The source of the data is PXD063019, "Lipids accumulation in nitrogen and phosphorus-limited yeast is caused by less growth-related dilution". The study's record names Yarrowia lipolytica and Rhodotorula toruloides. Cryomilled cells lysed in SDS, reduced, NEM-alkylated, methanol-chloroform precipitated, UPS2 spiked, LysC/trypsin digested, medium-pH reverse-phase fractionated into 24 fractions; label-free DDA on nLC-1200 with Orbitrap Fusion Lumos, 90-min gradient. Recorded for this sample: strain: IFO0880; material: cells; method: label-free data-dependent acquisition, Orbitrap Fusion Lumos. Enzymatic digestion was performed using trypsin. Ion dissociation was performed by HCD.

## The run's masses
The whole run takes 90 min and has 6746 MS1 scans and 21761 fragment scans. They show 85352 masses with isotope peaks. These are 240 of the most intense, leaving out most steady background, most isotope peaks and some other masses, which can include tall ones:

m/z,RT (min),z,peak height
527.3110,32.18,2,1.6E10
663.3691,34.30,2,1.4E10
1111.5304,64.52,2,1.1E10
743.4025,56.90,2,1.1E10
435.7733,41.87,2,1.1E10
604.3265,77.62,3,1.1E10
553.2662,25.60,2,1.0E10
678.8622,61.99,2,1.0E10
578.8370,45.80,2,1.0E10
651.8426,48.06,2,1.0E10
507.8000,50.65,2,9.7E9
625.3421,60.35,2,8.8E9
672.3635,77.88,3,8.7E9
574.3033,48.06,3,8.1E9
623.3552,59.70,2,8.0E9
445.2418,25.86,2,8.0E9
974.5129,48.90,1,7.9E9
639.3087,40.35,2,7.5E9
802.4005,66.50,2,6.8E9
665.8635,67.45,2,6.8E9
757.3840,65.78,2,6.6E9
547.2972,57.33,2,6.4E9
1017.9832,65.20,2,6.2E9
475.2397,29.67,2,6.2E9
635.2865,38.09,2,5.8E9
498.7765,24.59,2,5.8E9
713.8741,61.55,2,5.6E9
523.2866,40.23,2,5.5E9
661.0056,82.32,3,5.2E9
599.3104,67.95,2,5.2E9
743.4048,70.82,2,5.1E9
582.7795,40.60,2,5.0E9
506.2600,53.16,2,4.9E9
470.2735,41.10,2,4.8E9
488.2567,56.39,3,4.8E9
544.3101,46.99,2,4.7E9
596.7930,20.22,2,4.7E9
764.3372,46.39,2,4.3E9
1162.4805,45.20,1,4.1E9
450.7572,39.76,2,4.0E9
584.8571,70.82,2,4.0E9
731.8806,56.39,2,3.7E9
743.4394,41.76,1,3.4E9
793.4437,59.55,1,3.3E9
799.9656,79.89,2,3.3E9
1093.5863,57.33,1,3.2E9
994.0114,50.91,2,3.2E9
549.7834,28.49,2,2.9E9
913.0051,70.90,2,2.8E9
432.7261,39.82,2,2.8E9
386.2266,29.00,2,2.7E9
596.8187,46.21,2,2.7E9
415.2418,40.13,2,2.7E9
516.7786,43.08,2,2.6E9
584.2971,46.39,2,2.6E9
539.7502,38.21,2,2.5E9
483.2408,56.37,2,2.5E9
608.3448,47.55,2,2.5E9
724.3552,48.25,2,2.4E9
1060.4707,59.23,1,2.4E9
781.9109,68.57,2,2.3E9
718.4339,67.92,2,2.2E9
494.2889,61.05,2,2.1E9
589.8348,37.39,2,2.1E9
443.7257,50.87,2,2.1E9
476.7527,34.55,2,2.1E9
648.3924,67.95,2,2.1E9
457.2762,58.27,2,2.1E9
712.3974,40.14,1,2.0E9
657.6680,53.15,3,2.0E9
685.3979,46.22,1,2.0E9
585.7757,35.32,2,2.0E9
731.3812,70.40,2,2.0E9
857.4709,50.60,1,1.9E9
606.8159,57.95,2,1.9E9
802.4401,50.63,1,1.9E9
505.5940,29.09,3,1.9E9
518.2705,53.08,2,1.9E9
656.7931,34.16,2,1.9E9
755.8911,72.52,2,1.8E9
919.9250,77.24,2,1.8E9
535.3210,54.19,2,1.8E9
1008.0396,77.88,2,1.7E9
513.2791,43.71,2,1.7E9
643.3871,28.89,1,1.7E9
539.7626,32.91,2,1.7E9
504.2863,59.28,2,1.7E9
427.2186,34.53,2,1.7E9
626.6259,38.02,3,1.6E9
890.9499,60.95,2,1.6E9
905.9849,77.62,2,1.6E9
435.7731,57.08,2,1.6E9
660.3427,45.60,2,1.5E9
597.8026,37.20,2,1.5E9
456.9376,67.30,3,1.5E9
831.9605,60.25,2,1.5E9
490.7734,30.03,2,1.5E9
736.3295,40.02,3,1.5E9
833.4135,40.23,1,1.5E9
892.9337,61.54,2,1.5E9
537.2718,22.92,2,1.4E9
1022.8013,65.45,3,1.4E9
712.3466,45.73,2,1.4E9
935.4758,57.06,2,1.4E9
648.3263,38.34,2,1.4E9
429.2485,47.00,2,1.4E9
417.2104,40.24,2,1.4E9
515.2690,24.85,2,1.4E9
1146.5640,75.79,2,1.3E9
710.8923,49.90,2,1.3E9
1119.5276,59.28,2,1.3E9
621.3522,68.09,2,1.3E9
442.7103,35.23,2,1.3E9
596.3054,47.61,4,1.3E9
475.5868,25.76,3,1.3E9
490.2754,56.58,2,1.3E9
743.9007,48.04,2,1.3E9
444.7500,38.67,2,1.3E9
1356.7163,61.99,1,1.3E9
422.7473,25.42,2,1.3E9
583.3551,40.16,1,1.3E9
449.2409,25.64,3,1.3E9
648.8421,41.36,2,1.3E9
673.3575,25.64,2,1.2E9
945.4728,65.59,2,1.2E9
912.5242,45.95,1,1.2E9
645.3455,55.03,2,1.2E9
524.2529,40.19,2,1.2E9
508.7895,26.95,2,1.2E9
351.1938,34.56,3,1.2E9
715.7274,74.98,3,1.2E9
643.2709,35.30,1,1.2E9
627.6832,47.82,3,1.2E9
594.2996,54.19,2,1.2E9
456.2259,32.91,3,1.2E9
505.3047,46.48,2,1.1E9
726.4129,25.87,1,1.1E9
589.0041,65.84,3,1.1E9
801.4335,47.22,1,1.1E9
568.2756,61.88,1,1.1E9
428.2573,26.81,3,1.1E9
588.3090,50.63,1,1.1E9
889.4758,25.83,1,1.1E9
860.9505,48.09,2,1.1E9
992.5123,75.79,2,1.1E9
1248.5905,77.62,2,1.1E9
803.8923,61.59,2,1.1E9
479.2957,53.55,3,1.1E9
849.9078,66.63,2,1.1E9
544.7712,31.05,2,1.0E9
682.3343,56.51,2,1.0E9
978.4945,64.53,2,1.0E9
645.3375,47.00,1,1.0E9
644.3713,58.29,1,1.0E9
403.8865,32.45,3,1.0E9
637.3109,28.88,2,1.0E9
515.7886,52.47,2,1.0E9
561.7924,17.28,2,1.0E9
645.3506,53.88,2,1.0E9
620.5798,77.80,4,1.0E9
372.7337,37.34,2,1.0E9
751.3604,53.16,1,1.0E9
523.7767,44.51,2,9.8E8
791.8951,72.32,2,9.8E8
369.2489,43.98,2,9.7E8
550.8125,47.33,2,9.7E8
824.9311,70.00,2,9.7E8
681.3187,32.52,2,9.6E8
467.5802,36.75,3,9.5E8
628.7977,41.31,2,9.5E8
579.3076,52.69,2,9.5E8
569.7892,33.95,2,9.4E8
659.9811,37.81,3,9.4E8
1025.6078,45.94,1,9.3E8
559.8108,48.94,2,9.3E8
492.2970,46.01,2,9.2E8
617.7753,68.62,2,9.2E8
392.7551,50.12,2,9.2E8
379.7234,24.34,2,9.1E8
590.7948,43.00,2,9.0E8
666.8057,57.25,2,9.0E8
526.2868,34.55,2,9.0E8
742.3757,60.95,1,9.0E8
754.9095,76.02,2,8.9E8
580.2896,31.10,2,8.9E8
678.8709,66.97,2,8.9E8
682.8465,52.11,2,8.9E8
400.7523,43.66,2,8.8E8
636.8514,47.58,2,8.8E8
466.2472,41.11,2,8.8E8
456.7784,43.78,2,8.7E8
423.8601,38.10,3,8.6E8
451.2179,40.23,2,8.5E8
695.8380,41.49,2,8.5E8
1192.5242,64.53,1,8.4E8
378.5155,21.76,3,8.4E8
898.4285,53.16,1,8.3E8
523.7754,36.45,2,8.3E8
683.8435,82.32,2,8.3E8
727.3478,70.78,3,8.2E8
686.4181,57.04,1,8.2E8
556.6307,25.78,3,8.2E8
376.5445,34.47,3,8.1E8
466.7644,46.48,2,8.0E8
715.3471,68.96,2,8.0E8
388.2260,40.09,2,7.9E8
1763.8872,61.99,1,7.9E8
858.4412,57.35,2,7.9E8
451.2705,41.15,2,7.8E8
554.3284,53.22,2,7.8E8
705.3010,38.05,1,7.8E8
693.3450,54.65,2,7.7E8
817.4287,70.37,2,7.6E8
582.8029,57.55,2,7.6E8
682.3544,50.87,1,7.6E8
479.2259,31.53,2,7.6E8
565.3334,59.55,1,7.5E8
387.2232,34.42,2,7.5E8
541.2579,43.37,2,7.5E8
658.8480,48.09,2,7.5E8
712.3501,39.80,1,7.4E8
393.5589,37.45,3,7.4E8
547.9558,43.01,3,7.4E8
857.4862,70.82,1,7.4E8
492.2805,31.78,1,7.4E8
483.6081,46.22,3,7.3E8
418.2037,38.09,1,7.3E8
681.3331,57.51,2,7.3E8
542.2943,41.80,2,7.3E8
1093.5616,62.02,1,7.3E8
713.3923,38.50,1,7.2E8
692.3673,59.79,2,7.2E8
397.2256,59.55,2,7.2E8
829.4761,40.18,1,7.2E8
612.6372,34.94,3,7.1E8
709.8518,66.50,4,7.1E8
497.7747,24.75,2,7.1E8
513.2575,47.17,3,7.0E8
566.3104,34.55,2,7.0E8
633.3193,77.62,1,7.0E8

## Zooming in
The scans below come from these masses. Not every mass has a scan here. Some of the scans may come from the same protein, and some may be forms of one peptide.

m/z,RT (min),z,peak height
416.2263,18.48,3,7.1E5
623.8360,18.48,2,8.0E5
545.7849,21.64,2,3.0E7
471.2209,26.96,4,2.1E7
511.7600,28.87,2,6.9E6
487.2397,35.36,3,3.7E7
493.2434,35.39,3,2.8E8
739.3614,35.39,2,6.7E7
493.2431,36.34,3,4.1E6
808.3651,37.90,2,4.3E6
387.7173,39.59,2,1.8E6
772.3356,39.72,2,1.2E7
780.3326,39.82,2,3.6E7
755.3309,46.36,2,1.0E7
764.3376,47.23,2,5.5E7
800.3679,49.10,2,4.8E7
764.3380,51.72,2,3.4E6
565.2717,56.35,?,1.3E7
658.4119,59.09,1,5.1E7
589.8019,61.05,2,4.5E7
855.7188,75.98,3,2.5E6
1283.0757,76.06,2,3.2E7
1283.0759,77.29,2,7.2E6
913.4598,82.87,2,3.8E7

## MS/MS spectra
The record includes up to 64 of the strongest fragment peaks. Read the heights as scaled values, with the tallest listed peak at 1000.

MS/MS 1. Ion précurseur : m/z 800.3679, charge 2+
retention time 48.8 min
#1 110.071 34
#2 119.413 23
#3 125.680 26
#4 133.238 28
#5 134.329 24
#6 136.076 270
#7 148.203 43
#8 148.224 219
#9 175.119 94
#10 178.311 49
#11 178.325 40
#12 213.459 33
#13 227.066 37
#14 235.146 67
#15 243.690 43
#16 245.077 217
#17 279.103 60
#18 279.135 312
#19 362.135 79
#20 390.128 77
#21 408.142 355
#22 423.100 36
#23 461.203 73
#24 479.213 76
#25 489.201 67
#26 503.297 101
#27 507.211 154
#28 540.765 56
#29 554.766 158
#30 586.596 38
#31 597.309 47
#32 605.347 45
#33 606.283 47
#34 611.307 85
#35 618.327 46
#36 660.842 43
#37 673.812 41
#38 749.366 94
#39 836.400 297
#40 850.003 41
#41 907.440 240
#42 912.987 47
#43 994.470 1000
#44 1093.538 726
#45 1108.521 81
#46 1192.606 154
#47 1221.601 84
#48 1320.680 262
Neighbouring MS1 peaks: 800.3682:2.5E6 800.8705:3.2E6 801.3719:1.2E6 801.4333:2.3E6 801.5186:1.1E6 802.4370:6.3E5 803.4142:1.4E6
Interpretation: EDYVVSASMDQTVR [99%]
From: Coatomer subunit alpha (FGENESH: predicted gene_18.79, A0A0K3CS52)
Ions assigned:
* 175.119 = y1
* 503.297 = y4
* 618.327 = y5
* 749.366 = y6
* 836.400 = y7
* 907.440 = y8
* 994.470 = y9
* 1093.538 = y10
* 1192.606 = y11
* 245.077 = b2
* 408.142 = b3
* 507.211 = b4
* 606.283 = b5
* 227.066 = b2-H2O
* 390.128 = b3-H2O
* 489.201 = b4-H2O
* 136.076 = imm(Y)

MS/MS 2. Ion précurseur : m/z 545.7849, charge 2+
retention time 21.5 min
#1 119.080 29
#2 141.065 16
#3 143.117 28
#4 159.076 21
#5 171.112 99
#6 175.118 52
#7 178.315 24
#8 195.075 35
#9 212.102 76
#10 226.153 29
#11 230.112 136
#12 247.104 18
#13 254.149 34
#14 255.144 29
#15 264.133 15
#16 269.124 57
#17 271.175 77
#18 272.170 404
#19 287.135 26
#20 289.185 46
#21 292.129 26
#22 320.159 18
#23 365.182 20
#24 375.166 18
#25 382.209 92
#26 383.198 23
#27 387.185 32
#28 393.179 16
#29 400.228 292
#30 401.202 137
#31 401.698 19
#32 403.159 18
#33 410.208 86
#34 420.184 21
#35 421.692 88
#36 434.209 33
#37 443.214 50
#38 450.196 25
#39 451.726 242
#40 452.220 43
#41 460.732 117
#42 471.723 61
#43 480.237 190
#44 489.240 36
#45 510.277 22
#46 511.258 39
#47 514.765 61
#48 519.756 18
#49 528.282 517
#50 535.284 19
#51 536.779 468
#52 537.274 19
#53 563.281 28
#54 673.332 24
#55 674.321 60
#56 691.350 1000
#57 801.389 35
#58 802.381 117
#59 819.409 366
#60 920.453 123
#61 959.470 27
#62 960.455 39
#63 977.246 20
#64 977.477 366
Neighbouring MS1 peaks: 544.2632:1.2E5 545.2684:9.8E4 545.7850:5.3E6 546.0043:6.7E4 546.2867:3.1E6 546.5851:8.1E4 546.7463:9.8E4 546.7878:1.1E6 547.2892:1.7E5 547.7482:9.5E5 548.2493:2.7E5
Interpretation: LGTQYQQPR [99%]
From: Coatomer subunit alpha (FGENESH: predicted gene_18.79, A0A0K3CS52)
Ions assigned:
* 175.118 = y1
* 272.170 = y2
* 400.228 = y3
* 528.282 = y4
* 410.208 = y6++
* 920.453 = y7
* 460.732 = y7++
* 977.477 = y8
* 489.240 = y8++
* 171.112 = b2
* 563.281 = b5
* 691.350 = b6
* 819.409 = b7
* 255.144 = y2-NH3
* 510.277 = y4-H2O
* 511.258 = y4-NH3
* 401.698 = y6-NH3++
* 451.726 = y7-H2O++
* 452.220 = y7-NH3++
* 959.470 = y8-H2O
* 960.455 = y8-NH3
* 480.237 = y8-H2O++
* 254.149 = b3-H2O
* 382.209 = b4-H2O
* 383.198 = b4-NH3
* 673.332 = b6-H2O
* 674.321 = b6-NH3
* 801.389 = b7-H2O
* 802.381 = b7-NH3
* 143.117 = a2
* 535.284 = a5
* 536.779 = p-H2O++
* 537.274 = p-NH3++
* 141.065 = internal-GT-H2O
* 159.076 = internal-GT
* 212.102 = internal-TQ-H2O
* 230.112 = internal-TQ
* 264.133 = internal-QY-CO
* 269.124 = internal-GTQ-H2O
* 287.135 = internal-GTQ
* 292.129 = internal-QY
* 420.184 = internal-QYQ
* 450.196 = internal-GTQY

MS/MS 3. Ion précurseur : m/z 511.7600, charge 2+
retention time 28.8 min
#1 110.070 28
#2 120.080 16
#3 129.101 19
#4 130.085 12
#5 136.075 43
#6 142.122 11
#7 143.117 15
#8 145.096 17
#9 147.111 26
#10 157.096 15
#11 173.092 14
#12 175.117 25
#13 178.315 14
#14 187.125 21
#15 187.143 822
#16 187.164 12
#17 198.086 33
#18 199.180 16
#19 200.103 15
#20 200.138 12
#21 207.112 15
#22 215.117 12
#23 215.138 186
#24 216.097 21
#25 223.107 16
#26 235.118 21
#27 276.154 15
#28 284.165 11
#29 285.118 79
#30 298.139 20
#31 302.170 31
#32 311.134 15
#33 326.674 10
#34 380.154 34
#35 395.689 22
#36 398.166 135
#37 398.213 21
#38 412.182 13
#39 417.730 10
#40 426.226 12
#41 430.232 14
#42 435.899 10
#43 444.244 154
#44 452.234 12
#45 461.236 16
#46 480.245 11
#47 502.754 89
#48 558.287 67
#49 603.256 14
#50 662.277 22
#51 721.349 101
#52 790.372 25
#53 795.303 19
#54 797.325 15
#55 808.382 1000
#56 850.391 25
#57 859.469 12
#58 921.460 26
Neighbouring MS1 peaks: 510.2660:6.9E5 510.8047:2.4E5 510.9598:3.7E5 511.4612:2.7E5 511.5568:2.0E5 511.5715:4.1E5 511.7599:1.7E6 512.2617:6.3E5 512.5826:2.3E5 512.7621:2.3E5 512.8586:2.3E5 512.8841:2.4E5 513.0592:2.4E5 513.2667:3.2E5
Interpretation: TLSYNPAEK [99%]
From: Coatomer subunit alpha (FGENESH: predicted gene_18.79, A0A0K3CS52)
Ions assigned:
* 147.111 = y1
* 276.154 = y2
* 444.244 = y4
* 558.287 = y5
* 721.349 = y6
* 808.382 = y7
* 921.460 = y8
* 461.236 = y8++
* 215.138 = b2
* 302.170 = b3
* 129.101 = y1-H2O
* 130.085 = y1-NH3
* 790.372 = y7-H2O
* 395.689 = y7-H2O++
* 452.234 = y8-H2O++
* 187.143 = a2
* 502.754 = p-H2O++
* 298.139 = internal-PAE
* 412.182 = internal-NPAE
* 136.075 = imm(Y)

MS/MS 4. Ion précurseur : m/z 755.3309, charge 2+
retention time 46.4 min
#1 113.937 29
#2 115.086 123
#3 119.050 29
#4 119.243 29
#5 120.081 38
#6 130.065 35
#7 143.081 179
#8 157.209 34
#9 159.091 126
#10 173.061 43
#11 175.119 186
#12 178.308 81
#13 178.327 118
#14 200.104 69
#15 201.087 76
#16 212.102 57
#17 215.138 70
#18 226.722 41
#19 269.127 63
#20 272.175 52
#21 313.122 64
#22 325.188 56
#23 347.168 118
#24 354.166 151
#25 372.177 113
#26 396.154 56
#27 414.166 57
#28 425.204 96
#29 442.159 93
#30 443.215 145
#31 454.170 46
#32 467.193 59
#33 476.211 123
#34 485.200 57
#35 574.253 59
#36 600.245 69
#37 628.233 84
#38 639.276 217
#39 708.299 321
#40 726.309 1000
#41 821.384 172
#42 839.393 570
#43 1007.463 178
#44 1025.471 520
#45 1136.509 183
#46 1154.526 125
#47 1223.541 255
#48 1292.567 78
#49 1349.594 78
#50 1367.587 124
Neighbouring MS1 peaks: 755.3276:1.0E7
Interpretation: AAGSS[-18.0106]EWISYEGDR [50%]; alternatively AAGSSE[-18.0106]WISYEGDR [40%]
From: Protein disulfide-isomerase (FGENESH: predicted gene_13.52, A0A0K3CT26)
Ions assigned (first sequence):
* 175.119 = y1
* 347.168 = y3
* 476.211 = y4
* 639.276 = y5
* 726.309 = y6
* 839.393 = y7
* 1025.471 = y8
* 1154.526 = y9
* 1223.541 = y10
* 1367.587 = y12
* 143.081 = b2
* 200.104 = b3
* 485.200 = b6
* 708.299 = y6-H2O
* 821.384 = y7-H2O
* 1007.463 = y8-H2O
* 1136.509 = y9-H2O
* 1292.567 = y11-H2O
* 269.127 = b4-H2O
* 467.193 = b6-H2O
* 115.086 = a2
* 159.091 = imm(W)

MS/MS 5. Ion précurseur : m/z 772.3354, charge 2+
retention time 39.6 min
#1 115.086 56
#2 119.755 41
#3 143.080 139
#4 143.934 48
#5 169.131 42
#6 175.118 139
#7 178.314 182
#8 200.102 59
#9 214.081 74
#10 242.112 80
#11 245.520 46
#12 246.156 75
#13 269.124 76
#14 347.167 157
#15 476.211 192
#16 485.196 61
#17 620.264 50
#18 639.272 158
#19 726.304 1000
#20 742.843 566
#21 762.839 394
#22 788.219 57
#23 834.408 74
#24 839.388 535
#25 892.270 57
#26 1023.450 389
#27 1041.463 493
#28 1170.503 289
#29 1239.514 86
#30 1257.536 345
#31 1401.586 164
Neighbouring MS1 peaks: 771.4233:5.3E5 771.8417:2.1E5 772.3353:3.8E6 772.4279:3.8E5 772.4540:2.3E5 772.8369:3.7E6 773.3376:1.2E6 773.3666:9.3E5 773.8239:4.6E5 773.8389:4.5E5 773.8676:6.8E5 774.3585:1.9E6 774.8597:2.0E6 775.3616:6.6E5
Interpretation: AAGSSEW[+15.9949]ISYEGDR [90%]
From: Protein disulfide-isomerase (FGENESH: predicted gene_13.52, A0A0K3CT26)
Ions assigned:
* 175.118 = y1
* 347.167 = y3
* 476.211 = y4
* 639.272 = y5
* 726.304 = y6
* 839.388 = y7
* 1041.463 = y8
* 1170.503 = y9
* 1257.536 = y10
* 1401.586 = y12
* 143.080 = b2
* 200.102 = b3
* 1023.450 = y8-H2O
* 1239.514 = y10-H2O
* 620.264 = y10-H2O++
* 269.124 = b4-H2O
* 485.196 = b6-H2O
* 115.086 = a2

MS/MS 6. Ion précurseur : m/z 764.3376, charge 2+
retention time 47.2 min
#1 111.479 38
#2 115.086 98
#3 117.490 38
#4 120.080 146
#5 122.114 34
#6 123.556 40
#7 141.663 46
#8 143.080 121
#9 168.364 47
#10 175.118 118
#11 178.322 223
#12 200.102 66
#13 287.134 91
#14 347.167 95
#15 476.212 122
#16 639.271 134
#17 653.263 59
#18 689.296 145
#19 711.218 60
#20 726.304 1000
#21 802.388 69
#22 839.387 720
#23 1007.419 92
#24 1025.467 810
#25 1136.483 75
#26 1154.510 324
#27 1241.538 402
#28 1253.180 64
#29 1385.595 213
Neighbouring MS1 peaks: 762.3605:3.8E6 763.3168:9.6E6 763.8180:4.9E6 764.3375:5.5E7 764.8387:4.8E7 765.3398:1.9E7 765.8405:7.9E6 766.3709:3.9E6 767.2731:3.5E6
Relative to scan 5, the neutral mass is about 16.00 Da lighter. Recurring here: that scan's b2, b3, y1, y3, y4, y5, y6 and y7. Moved by the same mass: scan 5's y8 to 1025.467, y9 to 1154.510, y10 to 1241.538, y12 to 1385.595.
Interpretation: AAGSSEWISYEGDR [99%]
From: Protein disulfide-isomerase (FGENESH: predicted gene_13.52, A0A0K3CT26)
Ions assigned:
* 175.118 = y1
* 347.167 = y3
* 476.212 = y4
* 639.271 = y5
* 726.304 = y6
* 839.387 = y7
* 1025.467 = y8
* 1154.510 = y9
* 1241.538 = y10
* 1385.595 = y12
* 143.080 = b2
* 200.102 = b3
* 287.134 = b4
* 115.086 = a2

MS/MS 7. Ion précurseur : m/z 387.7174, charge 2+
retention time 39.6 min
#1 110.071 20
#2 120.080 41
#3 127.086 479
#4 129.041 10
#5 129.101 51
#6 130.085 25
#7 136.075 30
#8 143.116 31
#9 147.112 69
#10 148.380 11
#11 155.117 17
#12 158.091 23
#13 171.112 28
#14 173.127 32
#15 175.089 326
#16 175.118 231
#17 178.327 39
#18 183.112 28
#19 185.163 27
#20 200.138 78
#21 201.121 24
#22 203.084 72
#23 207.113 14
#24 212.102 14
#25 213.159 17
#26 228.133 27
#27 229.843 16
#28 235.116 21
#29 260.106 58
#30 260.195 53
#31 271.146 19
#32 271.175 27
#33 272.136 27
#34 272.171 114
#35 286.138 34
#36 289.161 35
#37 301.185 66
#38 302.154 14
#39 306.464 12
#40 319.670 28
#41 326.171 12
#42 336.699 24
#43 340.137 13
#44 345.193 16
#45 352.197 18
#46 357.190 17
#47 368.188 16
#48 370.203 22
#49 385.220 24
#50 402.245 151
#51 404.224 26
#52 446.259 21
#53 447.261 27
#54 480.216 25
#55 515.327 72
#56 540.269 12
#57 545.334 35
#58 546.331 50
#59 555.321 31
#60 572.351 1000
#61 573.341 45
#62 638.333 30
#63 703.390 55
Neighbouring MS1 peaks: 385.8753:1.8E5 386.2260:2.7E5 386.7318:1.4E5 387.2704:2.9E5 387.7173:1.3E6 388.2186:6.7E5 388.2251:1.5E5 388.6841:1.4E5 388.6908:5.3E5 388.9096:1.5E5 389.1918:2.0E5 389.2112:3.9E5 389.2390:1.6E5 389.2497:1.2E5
Interpretation: AMGLLNR [99%]
From: Coatomer subunit alpha (FGENESH: predicted gene_18.79, A0A0K3CS52)
Ions assigned:
* 175.118 = y1
* 289.161 = y2
* 402.245 = y3
* 515.327 = y4
* 572.351 = y5
* 703.390 = y6
* 352.197 = y6++
* 203.084 = b2
* 260.106 = b3
* 158.091 = y1-NH3
* 272.136 = y2-NH3
* 385.220 = y3-NH3
* 555.321 = y5-NH3
* 175.089 = a2
* 143.116 = internal-GL-CO
* 171.112 = internal-GL
* 200.138 = internal-LN-CO
* 228.133 = internal-LN
* 302.154 = internal-MGL

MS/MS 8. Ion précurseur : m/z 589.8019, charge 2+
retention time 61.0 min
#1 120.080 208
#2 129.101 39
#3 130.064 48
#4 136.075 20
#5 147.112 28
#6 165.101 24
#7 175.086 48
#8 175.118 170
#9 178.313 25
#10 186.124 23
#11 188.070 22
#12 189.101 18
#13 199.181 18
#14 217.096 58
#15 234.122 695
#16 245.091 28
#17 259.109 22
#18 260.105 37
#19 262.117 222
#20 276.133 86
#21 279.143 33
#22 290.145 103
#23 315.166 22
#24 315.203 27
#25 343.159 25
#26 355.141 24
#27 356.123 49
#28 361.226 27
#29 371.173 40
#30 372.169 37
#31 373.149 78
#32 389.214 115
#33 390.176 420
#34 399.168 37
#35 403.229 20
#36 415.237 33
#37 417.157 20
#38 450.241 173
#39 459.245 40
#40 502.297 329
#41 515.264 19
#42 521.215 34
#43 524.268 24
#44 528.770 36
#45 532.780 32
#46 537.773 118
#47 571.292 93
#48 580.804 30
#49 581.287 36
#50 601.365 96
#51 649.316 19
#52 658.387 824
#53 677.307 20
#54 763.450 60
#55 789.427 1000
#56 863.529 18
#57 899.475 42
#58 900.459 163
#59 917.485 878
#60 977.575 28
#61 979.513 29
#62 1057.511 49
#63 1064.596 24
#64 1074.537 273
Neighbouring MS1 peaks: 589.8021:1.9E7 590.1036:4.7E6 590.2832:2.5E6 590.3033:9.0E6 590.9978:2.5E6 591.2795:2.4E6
Interpretation: NFQMGVLVDR [99%]
From: Coatomer subunit alpha (FGENESH: predicted gene_18.79, A0A0K3CS52)
Ions assigned:
* 175.118 = y1
* 290.145 = y2
* 389.214 = y3
* 502.297 = y4
* 601.365 = y5
* 658.387 = y6
* 789.427 = y7
* 917.485 = y8
* 459.245 = y8++
* 532.780 = y9++
* 262.117 = b2
* 390.176 = b3
* 521.215 = b4
* 677.307 = b6
* 899.475 = y8-H2O
* 900.459 = y8-NH3
* 450.241 = y8-H2O++
* 524.268 = y9-NH3++
* 245.091 = b2-NH3
* 372.169 = b3-H2O
* 373.149 = b3-NH3
* 234.122 = a2
* 581.287 = p-NH3++
* 260.105 = internal-QM
* 276.133 = internal-FQ
* 120.080 = imm(F)

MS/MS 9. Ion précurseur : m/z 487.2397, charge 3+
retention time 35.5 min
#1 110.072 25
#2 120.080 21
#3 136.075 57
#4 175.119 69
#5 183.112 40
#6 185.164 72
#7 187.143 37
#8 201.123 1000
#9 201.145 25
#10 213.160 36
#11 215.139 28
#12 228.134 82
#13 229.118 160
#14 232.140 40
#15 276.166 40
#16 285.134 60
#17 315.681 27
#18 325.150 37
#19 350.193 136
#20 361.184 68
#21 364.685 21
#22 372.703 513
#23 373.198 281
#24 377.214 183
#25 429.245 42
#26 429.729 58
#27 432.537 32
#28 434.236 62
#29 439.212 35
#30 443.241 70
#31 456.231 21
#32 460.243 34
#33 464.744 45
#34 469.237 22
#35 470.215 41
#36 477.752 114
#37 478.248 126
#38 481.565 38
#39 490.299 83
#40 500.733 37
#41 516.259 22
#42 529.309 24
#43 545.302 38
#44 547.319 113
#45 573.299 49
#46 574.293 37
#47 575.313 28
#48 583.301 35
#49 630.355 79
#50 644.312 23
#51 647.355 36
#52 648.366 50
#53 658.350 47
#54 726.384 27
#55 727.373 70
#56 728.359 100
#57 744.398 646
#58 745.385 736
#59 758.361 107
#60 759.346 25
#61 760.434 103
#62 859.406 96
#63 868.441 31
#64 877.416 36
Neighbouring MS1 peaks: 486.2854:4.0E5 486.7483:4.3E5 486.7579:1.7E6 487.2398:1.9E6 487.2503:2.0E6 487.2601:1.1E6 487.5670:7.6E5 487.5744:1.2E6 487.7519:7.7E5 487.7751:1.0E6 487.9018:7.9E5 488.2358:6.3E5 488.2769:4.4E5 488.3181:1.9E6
Interpretation: unknown

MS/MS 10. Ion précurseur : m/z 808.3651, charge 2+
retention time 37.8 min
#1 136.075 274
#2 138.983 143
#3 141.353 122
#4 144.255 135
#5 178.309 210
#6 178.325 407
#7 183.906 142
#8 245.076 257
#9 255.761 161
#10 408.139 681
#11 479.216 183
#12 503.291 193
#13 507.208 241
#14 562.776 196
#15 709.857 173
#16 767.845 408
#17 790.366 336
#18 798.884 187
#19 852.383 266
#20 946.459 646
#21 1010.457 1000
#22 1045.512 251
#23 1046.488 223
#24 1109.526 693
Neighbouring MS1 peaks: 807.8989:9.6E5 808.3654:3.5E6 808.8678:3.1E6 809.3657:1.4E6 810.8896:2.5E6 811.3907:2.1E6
Compared with scan 1, this peptide measures about 15.99 Da heavier. Shared peaks include scan 1's b2, b3, b4 and y4. Moved by the same mass: scan 1's y7 to 852.383, y9 to 1010.457, y10 to 1109.526.
Interpretation: EDYVVSASM[+15.9949]DQTVR [90%]
From: Coatomer subunit alpha (FGENESH: predicted gene_18.79, A0A0K3CS52)
Ions assigned:
* 503.291 = y4
* 852.383 = y7
* 1010.457 = y9
* 1109.526 = y10
* 245.076 = b2
* 408.139 = b3
* 507.208 = b4
* 946.459 = y9-CH4SO
* 479.216 = a4
* 136.075 = imm(Y)

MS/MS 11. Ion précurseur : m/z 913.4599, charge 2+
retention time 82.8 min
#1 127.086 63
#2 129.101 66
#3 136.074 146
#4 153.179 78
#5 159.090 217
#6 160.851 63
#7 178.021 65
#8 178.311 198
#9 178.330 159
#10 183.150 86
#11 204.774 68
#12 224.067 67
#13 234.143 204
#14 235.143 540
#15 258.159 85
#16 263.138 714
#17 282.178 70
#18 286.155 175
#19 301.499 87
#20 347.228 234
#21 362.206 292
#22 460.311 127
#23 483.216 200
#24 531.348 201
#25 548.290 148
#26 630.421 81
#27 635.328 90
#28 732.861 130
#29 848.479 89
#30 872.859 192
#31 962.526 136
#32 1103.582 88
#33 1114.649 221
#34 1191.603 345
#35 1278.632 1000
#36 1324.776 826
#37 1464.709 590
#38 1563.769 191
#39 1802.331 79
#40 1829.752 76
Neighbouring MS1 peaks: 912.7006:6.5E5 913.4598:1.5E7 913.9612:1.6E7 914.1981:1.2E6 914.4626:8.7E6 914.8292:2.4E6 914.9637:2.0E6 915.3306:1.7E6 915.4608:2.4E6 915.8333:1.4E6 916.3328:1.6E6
Interpretation: YVVWSNDNSMVALLSK [99%]
From: Coatomer subunit alpha (FGENESH: predicted gene_18.79, A0A0K3CS52)
Ions assigned:
* 234.143 = y2
* 347.228 = y3
* 460.311 = y4
* 531.348 = y5
* 630.421 = y6
* 848.479 = y8
* 962.526 = y9
* 1191.603 = y11
* 1278.632 = y12
* 1464.709 = y13
* 732.861 = y13++
* 1563.769 = y14
* 263.138 = b2
* 362.206 = b3
* 548.290 = b4
* 129.101 = y1-H2O
* 235.143 = a2
* 258.159 = internal-VW-CO
* 286.155 = internal-VW
* 136.074 = imm(Y)
* 159.090 = imm(W)

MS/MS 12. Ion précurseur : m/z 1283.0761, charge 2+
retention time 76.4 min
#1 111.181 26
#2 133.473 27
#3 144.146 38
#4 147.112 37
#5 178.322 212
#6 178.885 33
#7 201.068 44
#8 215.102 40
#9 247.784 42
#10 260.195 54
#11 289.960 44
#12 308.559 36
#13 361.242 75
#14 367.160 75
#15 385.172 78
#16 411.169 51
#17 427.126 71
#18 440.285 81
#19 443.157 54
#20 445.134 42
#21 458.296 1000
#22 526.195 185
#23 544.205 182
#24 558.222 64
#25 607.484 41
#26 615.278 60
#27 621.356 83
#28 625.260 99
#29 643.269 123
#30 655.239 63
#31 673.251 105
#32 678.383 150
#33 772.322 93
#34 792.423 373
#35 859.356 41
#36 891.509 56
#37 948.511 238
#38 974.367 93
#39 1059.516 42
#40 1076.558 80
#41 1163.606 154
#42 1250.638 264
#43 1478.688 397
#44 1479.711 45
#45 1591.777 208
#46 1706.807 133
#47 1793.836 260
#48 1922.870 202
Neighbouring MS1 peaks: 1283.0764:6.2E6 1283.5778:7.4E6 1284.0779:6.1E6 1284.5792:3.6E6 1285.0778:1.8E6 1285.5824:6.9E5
Interpretation: VDC[+125.0477]TVESDLC[+125.0477]SSQGVNGYPTLK [99%]
From: Protein disulfide-isomerase (FGENESH: predicted gene_13.52, A0A0K3CT26)
Ions assigned:
* 147.112 = y1
* 260.195 = y2
* 361.242 = y3
* 458.296 = y4
* 621.356 = y5
* 678.383 = y6
* 792.423 = y7
* 891.509 = y8
* 948.511 = y9
* 1076.558 = y10
* 1163.606 = y11
* 1250.638 = y12
* 1478.688 = y13
* 1591.777 = y14
* 1706.807 = y15
* 1793.836 = y16
* 1922.870 = y17
* 215.102 = b2
* 443.157 = b3
* 544.205 = b4
* 643.269 = b5
* 772.322 = b6
* 859.356 = b7
* 974.367 = b8
* 440.285 = y4-H2O
* 526.195 = b4-H2O
* 625.260 = b5-H2O
* 615.278 = a5
* 427.126 = internal-DC[+125.0477]T-H2O
* 445.134 = internal-DC[+125.0477]T
* 558.222 = internal-C[+125.0477]TVE

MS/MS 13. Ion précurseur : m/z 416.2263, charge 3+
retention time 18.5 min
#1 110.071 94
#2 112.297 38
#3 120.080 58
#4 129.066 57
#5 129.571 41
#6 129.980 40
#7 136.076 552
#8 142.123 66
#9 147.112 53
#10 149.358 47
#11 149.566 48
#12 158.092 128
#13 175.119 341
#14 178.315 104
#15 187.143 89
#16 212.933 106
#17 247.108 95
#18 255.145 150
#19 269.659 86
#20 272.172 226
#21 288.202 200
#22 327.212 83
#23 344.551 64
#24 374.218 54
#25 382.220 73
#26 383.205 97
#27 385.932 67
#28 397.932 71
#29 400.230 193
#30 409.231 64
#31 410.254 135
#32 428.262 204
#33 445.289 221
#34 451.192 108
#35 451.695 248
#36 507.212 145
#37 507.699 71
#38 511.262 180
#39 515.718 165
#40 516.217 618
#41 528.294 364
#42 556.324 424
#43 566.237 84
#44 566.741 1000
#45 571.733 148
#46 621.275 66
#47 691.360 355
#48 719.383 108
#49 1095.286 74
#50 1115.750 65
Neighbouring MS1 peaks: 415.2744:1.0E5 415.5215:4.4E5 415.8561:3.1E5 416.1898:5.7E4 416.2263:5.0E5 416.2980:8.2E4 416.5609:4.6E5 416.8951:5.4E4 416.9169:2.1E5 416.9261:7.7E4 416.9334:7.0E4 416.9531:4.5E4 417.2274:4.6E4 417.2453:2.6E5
Compared with scan 2, the neutral mass is about 156.10 Da heavier. The peaks in common include scan 2's y1, y2, y3 and y4. Moved by the same mass: scan 2's b2 to 327.212 (b3 here), b5 to 719.383 (b6 here).
Interpretation: RLGTQYQQPR [99%]
From: Coatomer subunit alpha (FGENESH: predicted gene_18.79, A0A0K3CS52)
Ions assigned:
* 175.119 = y1
* 272.172 = y2
* 400.230 = y3
* 528.294 = y4
* 691.360 = y5
* 327.212 = b3
* 428.262 = b4
* 556.324 = b5
* 719.383 = b6
* 158.092 = y1-NH3
* 255.145 = y2-NH3
* 382.220 = y3-H2O
* 383.205 = y3-NH3
* 511.262 = y4-NH3
* 410.254 = b4-H2O
* 269.659 = b5-H2O++
* 136.076 = imm(Y)

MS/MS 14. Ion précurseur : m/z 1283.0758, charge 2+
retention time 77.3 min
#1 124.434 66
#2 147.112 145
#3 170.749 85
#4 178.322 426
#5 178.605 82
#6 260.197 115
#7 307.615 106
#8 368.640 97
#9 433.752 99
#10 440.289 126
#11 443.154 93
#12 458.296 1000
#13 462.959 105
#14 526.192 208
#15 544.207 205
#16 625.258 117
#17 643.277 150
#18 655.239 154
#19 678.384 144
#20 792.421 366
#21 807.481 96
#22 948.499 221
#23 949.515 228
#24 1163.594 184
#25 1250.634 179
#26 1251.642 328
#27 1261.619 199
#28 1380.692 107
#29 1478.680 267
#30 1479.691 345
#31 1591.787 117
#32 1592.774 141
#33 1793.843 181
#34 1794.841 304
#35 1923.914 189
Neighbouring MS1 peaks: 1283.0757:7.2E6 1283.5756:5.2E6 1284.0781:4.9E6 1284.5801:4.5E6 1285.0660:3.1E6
The same precursor as scan 12. The peaks in common include scan 12's y6, y7, y9, y11, y12, y13, y14 and y16.
Interpretation: VDC[+125.0477]TVESDLC[+125.0477]SSQGVNGYPTLK [99%]
From: Protein disulfide-isomerase (FGENESH: predicted gene_13.52, A0A0K3CT26)
Ions assigned:
* 147.112 = y1
* 260.197 = y2
* 458.296 = y4
* 678.384 = y6
* 792.421 = y7
* 948.499 = y9
* 1163.594 = y11
* 1250.634 = y12
* 1478.680 = y13
* 1591.787 = y14
* 1793.843 = y16
* 443.154 = b3
* 544.207 = b4
* 643.277 = b5
* 440.289 = y4-H2O
* 526.192 = b4-H2O
* 625.258 = b5-H2O
* 1479.691 = y13 iso1
* 1794.841 = y16 iso1

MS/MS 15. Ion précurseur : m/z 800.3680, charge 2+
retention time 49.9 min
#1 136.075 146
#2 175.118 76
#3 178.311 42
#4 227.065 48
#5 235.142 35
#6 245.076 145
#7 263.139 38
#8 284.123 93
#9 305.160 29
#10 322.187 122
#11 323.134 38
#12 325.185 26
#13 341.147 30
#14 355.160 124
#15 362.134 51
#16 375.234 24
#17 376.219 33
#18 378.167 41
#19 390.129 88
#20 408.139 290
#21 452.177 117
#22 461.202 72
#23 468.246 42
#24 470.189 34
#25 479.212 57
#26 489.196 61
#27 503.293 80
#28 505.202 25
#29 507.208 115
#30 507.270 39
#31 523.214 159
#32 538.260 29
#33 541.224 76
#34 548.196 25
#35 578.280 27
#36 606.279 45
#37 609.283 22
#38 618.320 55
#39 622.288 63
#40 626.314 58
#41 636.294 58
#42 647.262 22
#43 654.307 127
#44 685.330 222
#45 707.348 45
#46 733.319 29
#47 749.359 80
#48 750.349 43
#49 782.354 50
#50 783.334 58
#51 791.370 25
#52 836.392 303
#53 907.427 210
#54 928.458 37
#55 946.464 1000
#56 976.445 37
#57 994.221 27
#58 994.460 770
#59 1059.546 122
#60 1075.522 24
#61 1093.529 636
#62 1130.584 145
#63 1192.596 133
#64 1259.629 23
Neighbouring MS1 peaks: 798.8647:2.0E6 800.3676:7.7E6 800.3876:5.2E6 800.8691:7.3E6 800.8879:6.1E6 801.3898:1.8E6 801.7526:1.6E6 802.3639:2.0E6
Same precursor as scan 1. Recurring here: that scan's y4, y5, y6, y7, y8, y9, y10 and y11.
Interpretation: EDYVVSASMDQTVR [99%]
From: Coatomer subunit alpha (FGENESH: predicted gene_18.79, A0A0K3CS52)
Ions assigned:
* 175.118 = y1
* 375.234 = y3
* 503.293 = y4
* 618.320 = y5
* 749.359 = y6
* 836.392 = y7
* 907.427 = y8
* 994.460 = y9
* 1093.529 = y10
* 1192.596 = y11
* 245.076 = b2
* 408.139 = b3
* 507.208 = b4
* 606.279 = b5
* 976.445 = y9-H2O
* 1075.522 = y10-H2O
* 538.260 = y10-H2O++
* 227.065 = b2-H2O
* 390.129 = b3-H2O
* 489.196 = b4-H2O
* 479.212 = a4
* 578.280 = a5
* 235.142 = internal-YV-CO
* 263.139 = internal-YV
* 378.167 = internal-DYV
* 136.075 = imm(Y)

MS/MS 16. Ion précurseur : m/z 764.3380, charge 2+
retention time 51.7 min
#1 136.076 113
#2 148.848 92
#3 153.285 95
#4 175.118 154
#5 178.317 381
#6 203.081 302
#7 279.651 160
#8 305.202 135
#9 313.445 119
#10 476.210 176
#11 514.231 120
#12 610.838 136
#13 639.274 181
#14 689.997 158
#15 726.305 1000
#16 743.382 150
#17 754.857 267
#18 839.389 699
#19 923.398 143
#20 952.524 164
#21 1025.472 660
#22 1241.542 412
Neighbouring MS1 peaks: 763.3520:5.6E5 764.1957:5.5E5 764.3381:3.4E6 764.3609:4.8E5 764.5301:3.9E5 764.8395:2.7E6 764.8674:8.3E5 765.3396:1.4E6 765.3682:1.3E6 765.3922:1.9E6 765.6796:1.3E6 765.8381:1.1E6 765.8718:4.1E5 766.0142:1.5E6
Same precursor as scan 6, but 4 min later. Shared peaks include that scan's y1, y4, y5, y6, y7, y8 and y10.
Interpretation: AAGSSEWISYEGDR [99%]
From: Protein disulfide-isomerase (FGENESH: predicted gene_13.52, A0A0K3CT26)
Ions assigned:
* 175.118 = y1
* 476.210 = y4
* 639.274 = y5
* 726.305 = y6
* 839.389 = y7
* 1025.472 = y8
* 1241.542 = y10
* 136.076 = imm(Y)

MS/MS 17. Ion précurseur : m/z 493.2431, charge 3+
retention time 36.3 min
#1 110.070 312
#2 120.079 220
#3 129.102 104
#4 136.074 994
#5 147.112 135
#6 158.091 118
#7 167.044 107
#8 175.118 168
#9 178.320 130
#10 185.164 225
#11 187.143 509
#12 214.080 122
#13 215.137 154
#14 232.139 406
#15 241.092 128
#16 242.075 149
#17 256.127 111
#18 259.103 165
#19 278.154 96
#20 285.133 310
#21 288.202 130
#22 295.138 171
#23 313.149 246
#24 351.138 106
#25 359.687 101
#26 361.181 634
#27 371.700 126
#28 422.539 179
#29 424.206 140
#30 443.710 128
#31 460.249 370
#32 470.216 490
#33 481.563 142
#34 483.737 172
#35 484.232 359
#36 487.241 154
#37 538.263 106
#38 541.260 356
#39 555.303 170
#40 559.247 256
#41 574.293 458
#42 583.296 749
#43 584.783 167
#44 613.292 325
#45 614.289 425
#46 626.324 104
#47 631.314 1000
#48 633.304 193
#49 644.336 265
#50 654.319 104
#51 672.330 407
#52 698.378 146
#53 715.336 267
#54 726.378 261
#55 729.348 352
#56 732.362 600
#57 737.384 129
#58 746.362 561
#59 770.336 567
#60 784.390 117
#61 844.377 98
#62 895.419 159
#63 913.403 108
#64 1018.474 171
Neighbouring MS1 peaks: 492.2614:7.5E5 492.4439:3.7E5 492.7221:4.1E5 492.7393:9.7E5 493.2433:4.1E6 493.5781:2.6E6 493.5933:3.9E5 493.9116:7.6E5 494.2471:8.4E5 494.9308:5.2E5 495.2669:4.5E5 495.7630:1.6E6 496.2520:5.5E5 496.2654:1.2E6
Interpretation: FHNALYTGNVEGR [99%]
From: Coatomer subunit alpha (FGENESH: predicted gene_18.79, A0A0K3CS52)
Ions assigned:
* 175.118 = y1
* 232.139 = y2
* 361.181 = y3
* 460.249 = y4
* 574.293 = y5
* 631.314 = y6
* 732.362 = y7
* 895.419 = y8
* 285.133 = b2
* 470.216 = b4
* 583.296 = b5
* 746.362 = b6
* 424.206 = b7++
* 1018.474 = b9
* 158.091 = y1-NH3
* 614.289 = y6-NH3
* 715.336 = y7-NH3
* 443.710 = b8-H2O++
* 555.303 = a5
* 487.241 = p-H2O+++
* 110.070 = imm(H)
* 120.079 = imm(F)
* 136.074 = imm(Y)

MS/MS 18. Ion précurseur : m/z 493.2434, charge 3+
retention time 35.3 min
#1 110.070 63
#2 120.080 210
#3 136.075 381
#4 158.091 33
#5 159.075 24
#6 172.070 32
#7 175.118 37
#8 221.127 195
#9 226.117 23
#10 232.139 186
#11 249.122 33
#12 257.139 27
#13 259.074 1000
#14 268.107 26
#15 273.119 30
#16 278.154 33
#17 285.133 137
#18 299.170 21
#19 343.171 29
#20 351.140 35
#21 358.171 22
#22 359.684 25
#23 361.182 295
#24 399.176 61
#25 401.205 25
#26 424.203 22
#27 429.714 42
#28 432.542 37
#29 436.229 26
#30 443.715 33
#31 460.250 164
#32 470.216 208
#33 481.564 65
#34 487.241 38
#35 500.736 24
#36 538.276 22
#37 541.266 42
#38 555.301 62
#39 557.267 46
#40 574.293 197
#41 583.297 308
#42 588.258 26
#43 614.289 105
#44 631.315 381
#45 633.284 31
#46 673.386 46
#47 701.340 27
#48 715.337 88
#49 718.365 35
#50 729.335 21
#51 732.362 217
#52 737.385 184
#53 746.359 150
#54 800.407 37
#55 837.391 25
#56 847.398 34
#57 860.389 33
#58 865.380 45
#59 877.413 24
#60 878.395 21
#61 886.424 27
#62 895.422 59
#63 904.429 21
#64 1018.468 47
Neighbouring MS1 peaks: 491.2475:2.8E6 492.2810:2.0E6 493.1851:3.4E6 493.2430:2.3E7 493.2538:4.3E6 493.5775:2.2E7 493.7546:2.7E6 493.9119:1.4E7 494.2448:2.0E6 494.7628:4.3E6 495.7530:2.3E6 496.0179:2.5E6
Same precursor as scan 17. Recurring here: that scan's y1, y2, y3, y4, y5, y6, y7 and y8.
Interpretation: FHNALYTGNVEGR [99%]
From: Coatomer subunit alpha (FGENESH: predicted gene_18.79, A0A0K3CS52)
Ions assigned:
* 175.118 = y1
* 232.139 = y2
* 361.182 = y3
* 460.250 = y4
* 574.293 = y5
* 631.315 = y6
* 732.362 = y7
* 895.422 = y8
* 285.133 = b2
* 399.176 = b3
* 470.216 = b4
* 583.297 = b5
* 746.359 = b6
* 424.203 = b7++
* 904.429 = b8
* 1018.468 = b9
* 158.091 = y1-NH3
* 343.171 = y3-H2O
* 557.267 = y5-NH3
* 614.289 = y6-NH3
* 715.337 = y7-NH3
* 358.171 = y7-NH3++
* 877.413 = y8-H2O
* 878.395 = y8-NH3
* 729.335 = b6-NH3
* 886.424 = b8-H2O
* 443.715 = b8-H2O++
* 500.736 = b9-H2O++
* 257.139 = a2
* 555.301 = a5
* 718.365 = a6
* 487.241 = p-H2O+++
* 159.075 = internal-TG
* 172.070 = internal-GN
* 273.119 = internal-TGN
* 299.170 = internal-NAL
* 436.229 = internal-HNAL
* 110.070 = imm(H)
* 120.080 = imm(F)
* 136.075 = imm(Y)

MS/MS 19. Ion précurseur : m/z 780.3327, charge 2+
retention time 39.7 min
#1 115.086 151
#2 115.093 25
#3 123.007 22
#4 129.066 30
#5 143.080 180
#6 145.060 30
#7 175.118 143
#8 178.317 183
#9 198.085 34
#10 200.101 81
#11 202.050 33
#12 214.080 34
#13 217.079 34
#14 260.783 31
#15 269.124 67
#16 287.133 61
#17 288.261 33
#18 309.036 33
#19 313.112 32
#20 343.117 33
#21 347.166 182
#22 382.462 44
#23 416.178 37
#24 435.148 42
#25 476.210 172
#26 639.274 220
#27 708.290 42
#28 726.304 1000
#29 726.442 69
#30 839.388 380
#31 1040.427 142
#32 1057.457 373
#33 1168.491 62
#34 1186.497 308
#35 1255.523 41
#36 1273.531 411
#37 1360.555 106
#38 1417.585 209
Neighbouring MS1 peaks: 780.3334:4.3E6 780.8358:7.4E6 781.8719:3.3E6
Compared with scan 16, the neutral mass is about 31.99 Da heavier. The peaks in common include scan 16's y1, y4, y5, y6 and y7. Moved by the same mass: scan 16's y8 to 1057.457, y10 to 1273.531.
Interpretation: AAGSSEW[+31.9898]ISYEGDR [90%]
From: Protein disulfide-isomerase (FGENESH: predicted gene_13.52, A0A0K3CT26)
Ions assigned:
* 175.118 = y1
* 347.166 = y3
* 476.210 = y4
* 639.274 = y5
* 726.304 = y6
* 839.388 = y7
* 1057.457 = y8
* 1186.497 = y9
* 1273.531 = y10
* 1360.555 = y11
* 1417.585 = y12
* 143.080 = b2
* 200.101 = b3
* 287.133 = b4
* 708.290 = y6-H2O
* 1040.427 = y8-NH3
* 1168.491 = y9-H2O
* 1255.523 = y10-H2O
* 269.124 = b4-H2O
* 115.086 = a2
* 129.066 = internal-AG
* 145.060 = internal-GS
* 217.079 = internal-SE
* 435.148 = internal-SEW[+31.9898]

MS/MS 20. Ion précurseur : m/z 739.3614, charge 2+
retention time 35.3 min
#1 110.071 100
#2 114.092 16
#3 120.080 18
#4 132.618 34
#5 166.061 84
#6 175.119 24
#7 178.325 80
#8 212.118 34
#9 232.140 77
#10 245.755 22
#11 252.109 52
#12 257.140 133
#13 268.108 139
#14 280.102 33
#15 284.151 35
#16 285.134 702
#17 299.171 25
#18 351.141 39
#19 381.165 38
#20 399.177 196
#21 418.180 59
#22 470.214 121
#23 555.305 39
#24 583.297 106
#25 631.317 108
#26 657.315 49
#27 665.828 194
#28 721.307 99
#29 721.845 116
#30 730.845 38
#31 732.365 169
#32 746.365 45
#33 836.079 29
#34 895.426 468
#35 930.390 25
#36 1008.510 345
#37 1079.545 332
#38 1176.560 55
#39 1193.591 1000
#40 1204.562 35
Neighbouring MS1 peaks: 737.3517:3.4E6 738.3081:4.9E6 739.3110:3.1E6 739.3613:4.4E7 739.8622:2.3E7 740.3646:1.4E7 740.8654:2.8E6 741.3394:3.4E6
The same neutral mass as scan 18, at another charge and at about the same time. Recurring here: that scan's b4, b5, b6, y1, y2, y6, y7 and y8.
Interpretation: FHNALYTGNVEGR [99%]
From: Coatomer subunit alpha (FGENESH: predicted gene_18.79, A0A0K3CS52)
Ions assigned:
* 175.119 = y1
* 232.140 = y2
* 631.317 = y6
* 732.365 = y7
* 895.426 = y8
* 1008.510 = y9
* 1079.545 = y10
* 1193.591 = y11
* 665.828 = y12++
* 285.134 = b2
* 399.177 = b3
* 470.214 = b4
* 583.297 = b5
* 746.365 = b6
* 1176.560 = y11-NH3
* 657.315 = y12-NH3++
* 381.165 = b3-H2O
* 257.140 = a2
* 555.305 = a5
* 730.845 = p-NH3++
* 252.109 = internal-HN
* 299.171 = internal-NAL
* 110.071 = imm(H)
* 120.080 = imm(F)

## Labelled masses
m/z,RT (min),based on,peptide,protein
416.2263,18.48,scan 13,RLGTQYQQPR,Coatomer subunit alpha (A0A0K3CS52)
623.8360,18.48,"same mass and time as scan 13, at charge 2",RLGTQYQQPR,Coatomer subunit alpha (A0A0K3CS52)
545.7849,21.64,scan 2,LGTQYQQPR,Coatomer subunit alpha (A0A0K3CS52)
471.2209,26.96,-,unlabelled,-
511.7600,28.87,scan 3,TLSYNPAEK,Coatomer subunit alpha (A0A0K3CS52)
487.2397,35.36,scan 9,unlabelled,-
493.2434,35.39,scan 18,FHNALYTGNVEGR,Coatomer subunit alpha (A0A0K3CS52)
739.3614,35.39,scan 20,FHNALYTGNVEGR,Coatomer subunit alpha (A0A0K3CS52)
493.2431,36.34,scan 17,FHNALYTGNVEGR,Coatomer subunit alpha (A0A0K3CS52)
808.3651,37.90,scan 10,EDYVVSASM[+15.9949]DQTVR,Coatomer subunit alpha (A0A0K3CS52)
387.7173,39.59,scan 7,AMGLLNR,Coatomer subunit alpha (A0A0K3CS52)
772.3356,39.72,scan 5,AAGSSEW[+15.9949]ISYEGDR,Protein disulfide-isomerase (A0A0K3CT26)
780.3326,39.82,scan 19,AAGSSEW[+31.9898]ISYEGDR,Protein disulfide-isomerase (A0A0K3CT26)
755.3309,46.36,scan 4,AAGSS[-18.0106]EWISYEGDR (site uncertain),Protein disulfide-isomerase (A0A0K3CT26)
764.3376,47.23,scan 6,AAGSSEWISYEGDR,Protein disulfide-isomerase (A0A0K3CT26)
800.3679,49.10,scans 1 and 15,EDYVVSASMDQTVR,Coatomer subunit alpha (A0A0K3CS52)
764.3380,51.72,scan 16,AAGSSEWISYEGDR,Protein disulfide-isomerase (A0A0K3CT26)
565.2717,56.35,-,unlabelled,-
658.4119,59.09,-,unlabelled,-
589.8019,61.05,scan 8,NFQMGVLVDR,Coatomer subunit alpha (A0A0K3CS52)
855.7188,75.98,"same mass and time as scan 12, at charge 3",VDC[+125.0477]TVESDLC[+125.0477]SSQGVNGYPTLK,Protein disulfide-isomerase (A0A0K3CT26)
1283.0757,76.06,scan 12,VDC[+125.0477]TVESDLC[+125.0477]SSQGVNGYPTLK,Protein disulfide-isomerase (A0A0K3CT26)
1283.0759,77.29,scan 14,VDC[+125.0477]TVESDLC[+125.0477]SSQGVNGYPTLK,Protein disulfide-isomerase (A0A0K3CT26)
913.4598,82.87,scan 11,YVVWSNDNSMVALLSK,Coatomer subunit alpha (A0A0K3CS52)

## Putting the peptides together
- Scans 1, 2, 3, 7, 8, 10, 11, 13, 15, 17, 18 and 20: 8 peptides of Coatomer subunit alpha (FGENESH: predicted gene_18.79, A0A0K3CS52). These scans cover residues 39-48, 149-162, 365-383, 502-517, 742-754 and 960-966 of its 1241 residues.
- Scans 4, 5, 6, 12, 14, 16 and 19: 2 peptides of Protein disulfide-isomerase (FGENESH: predicted gene_13.52, A0A0K3CT26). These scans cover residues 128-149 and 489-502 of its 795 residues.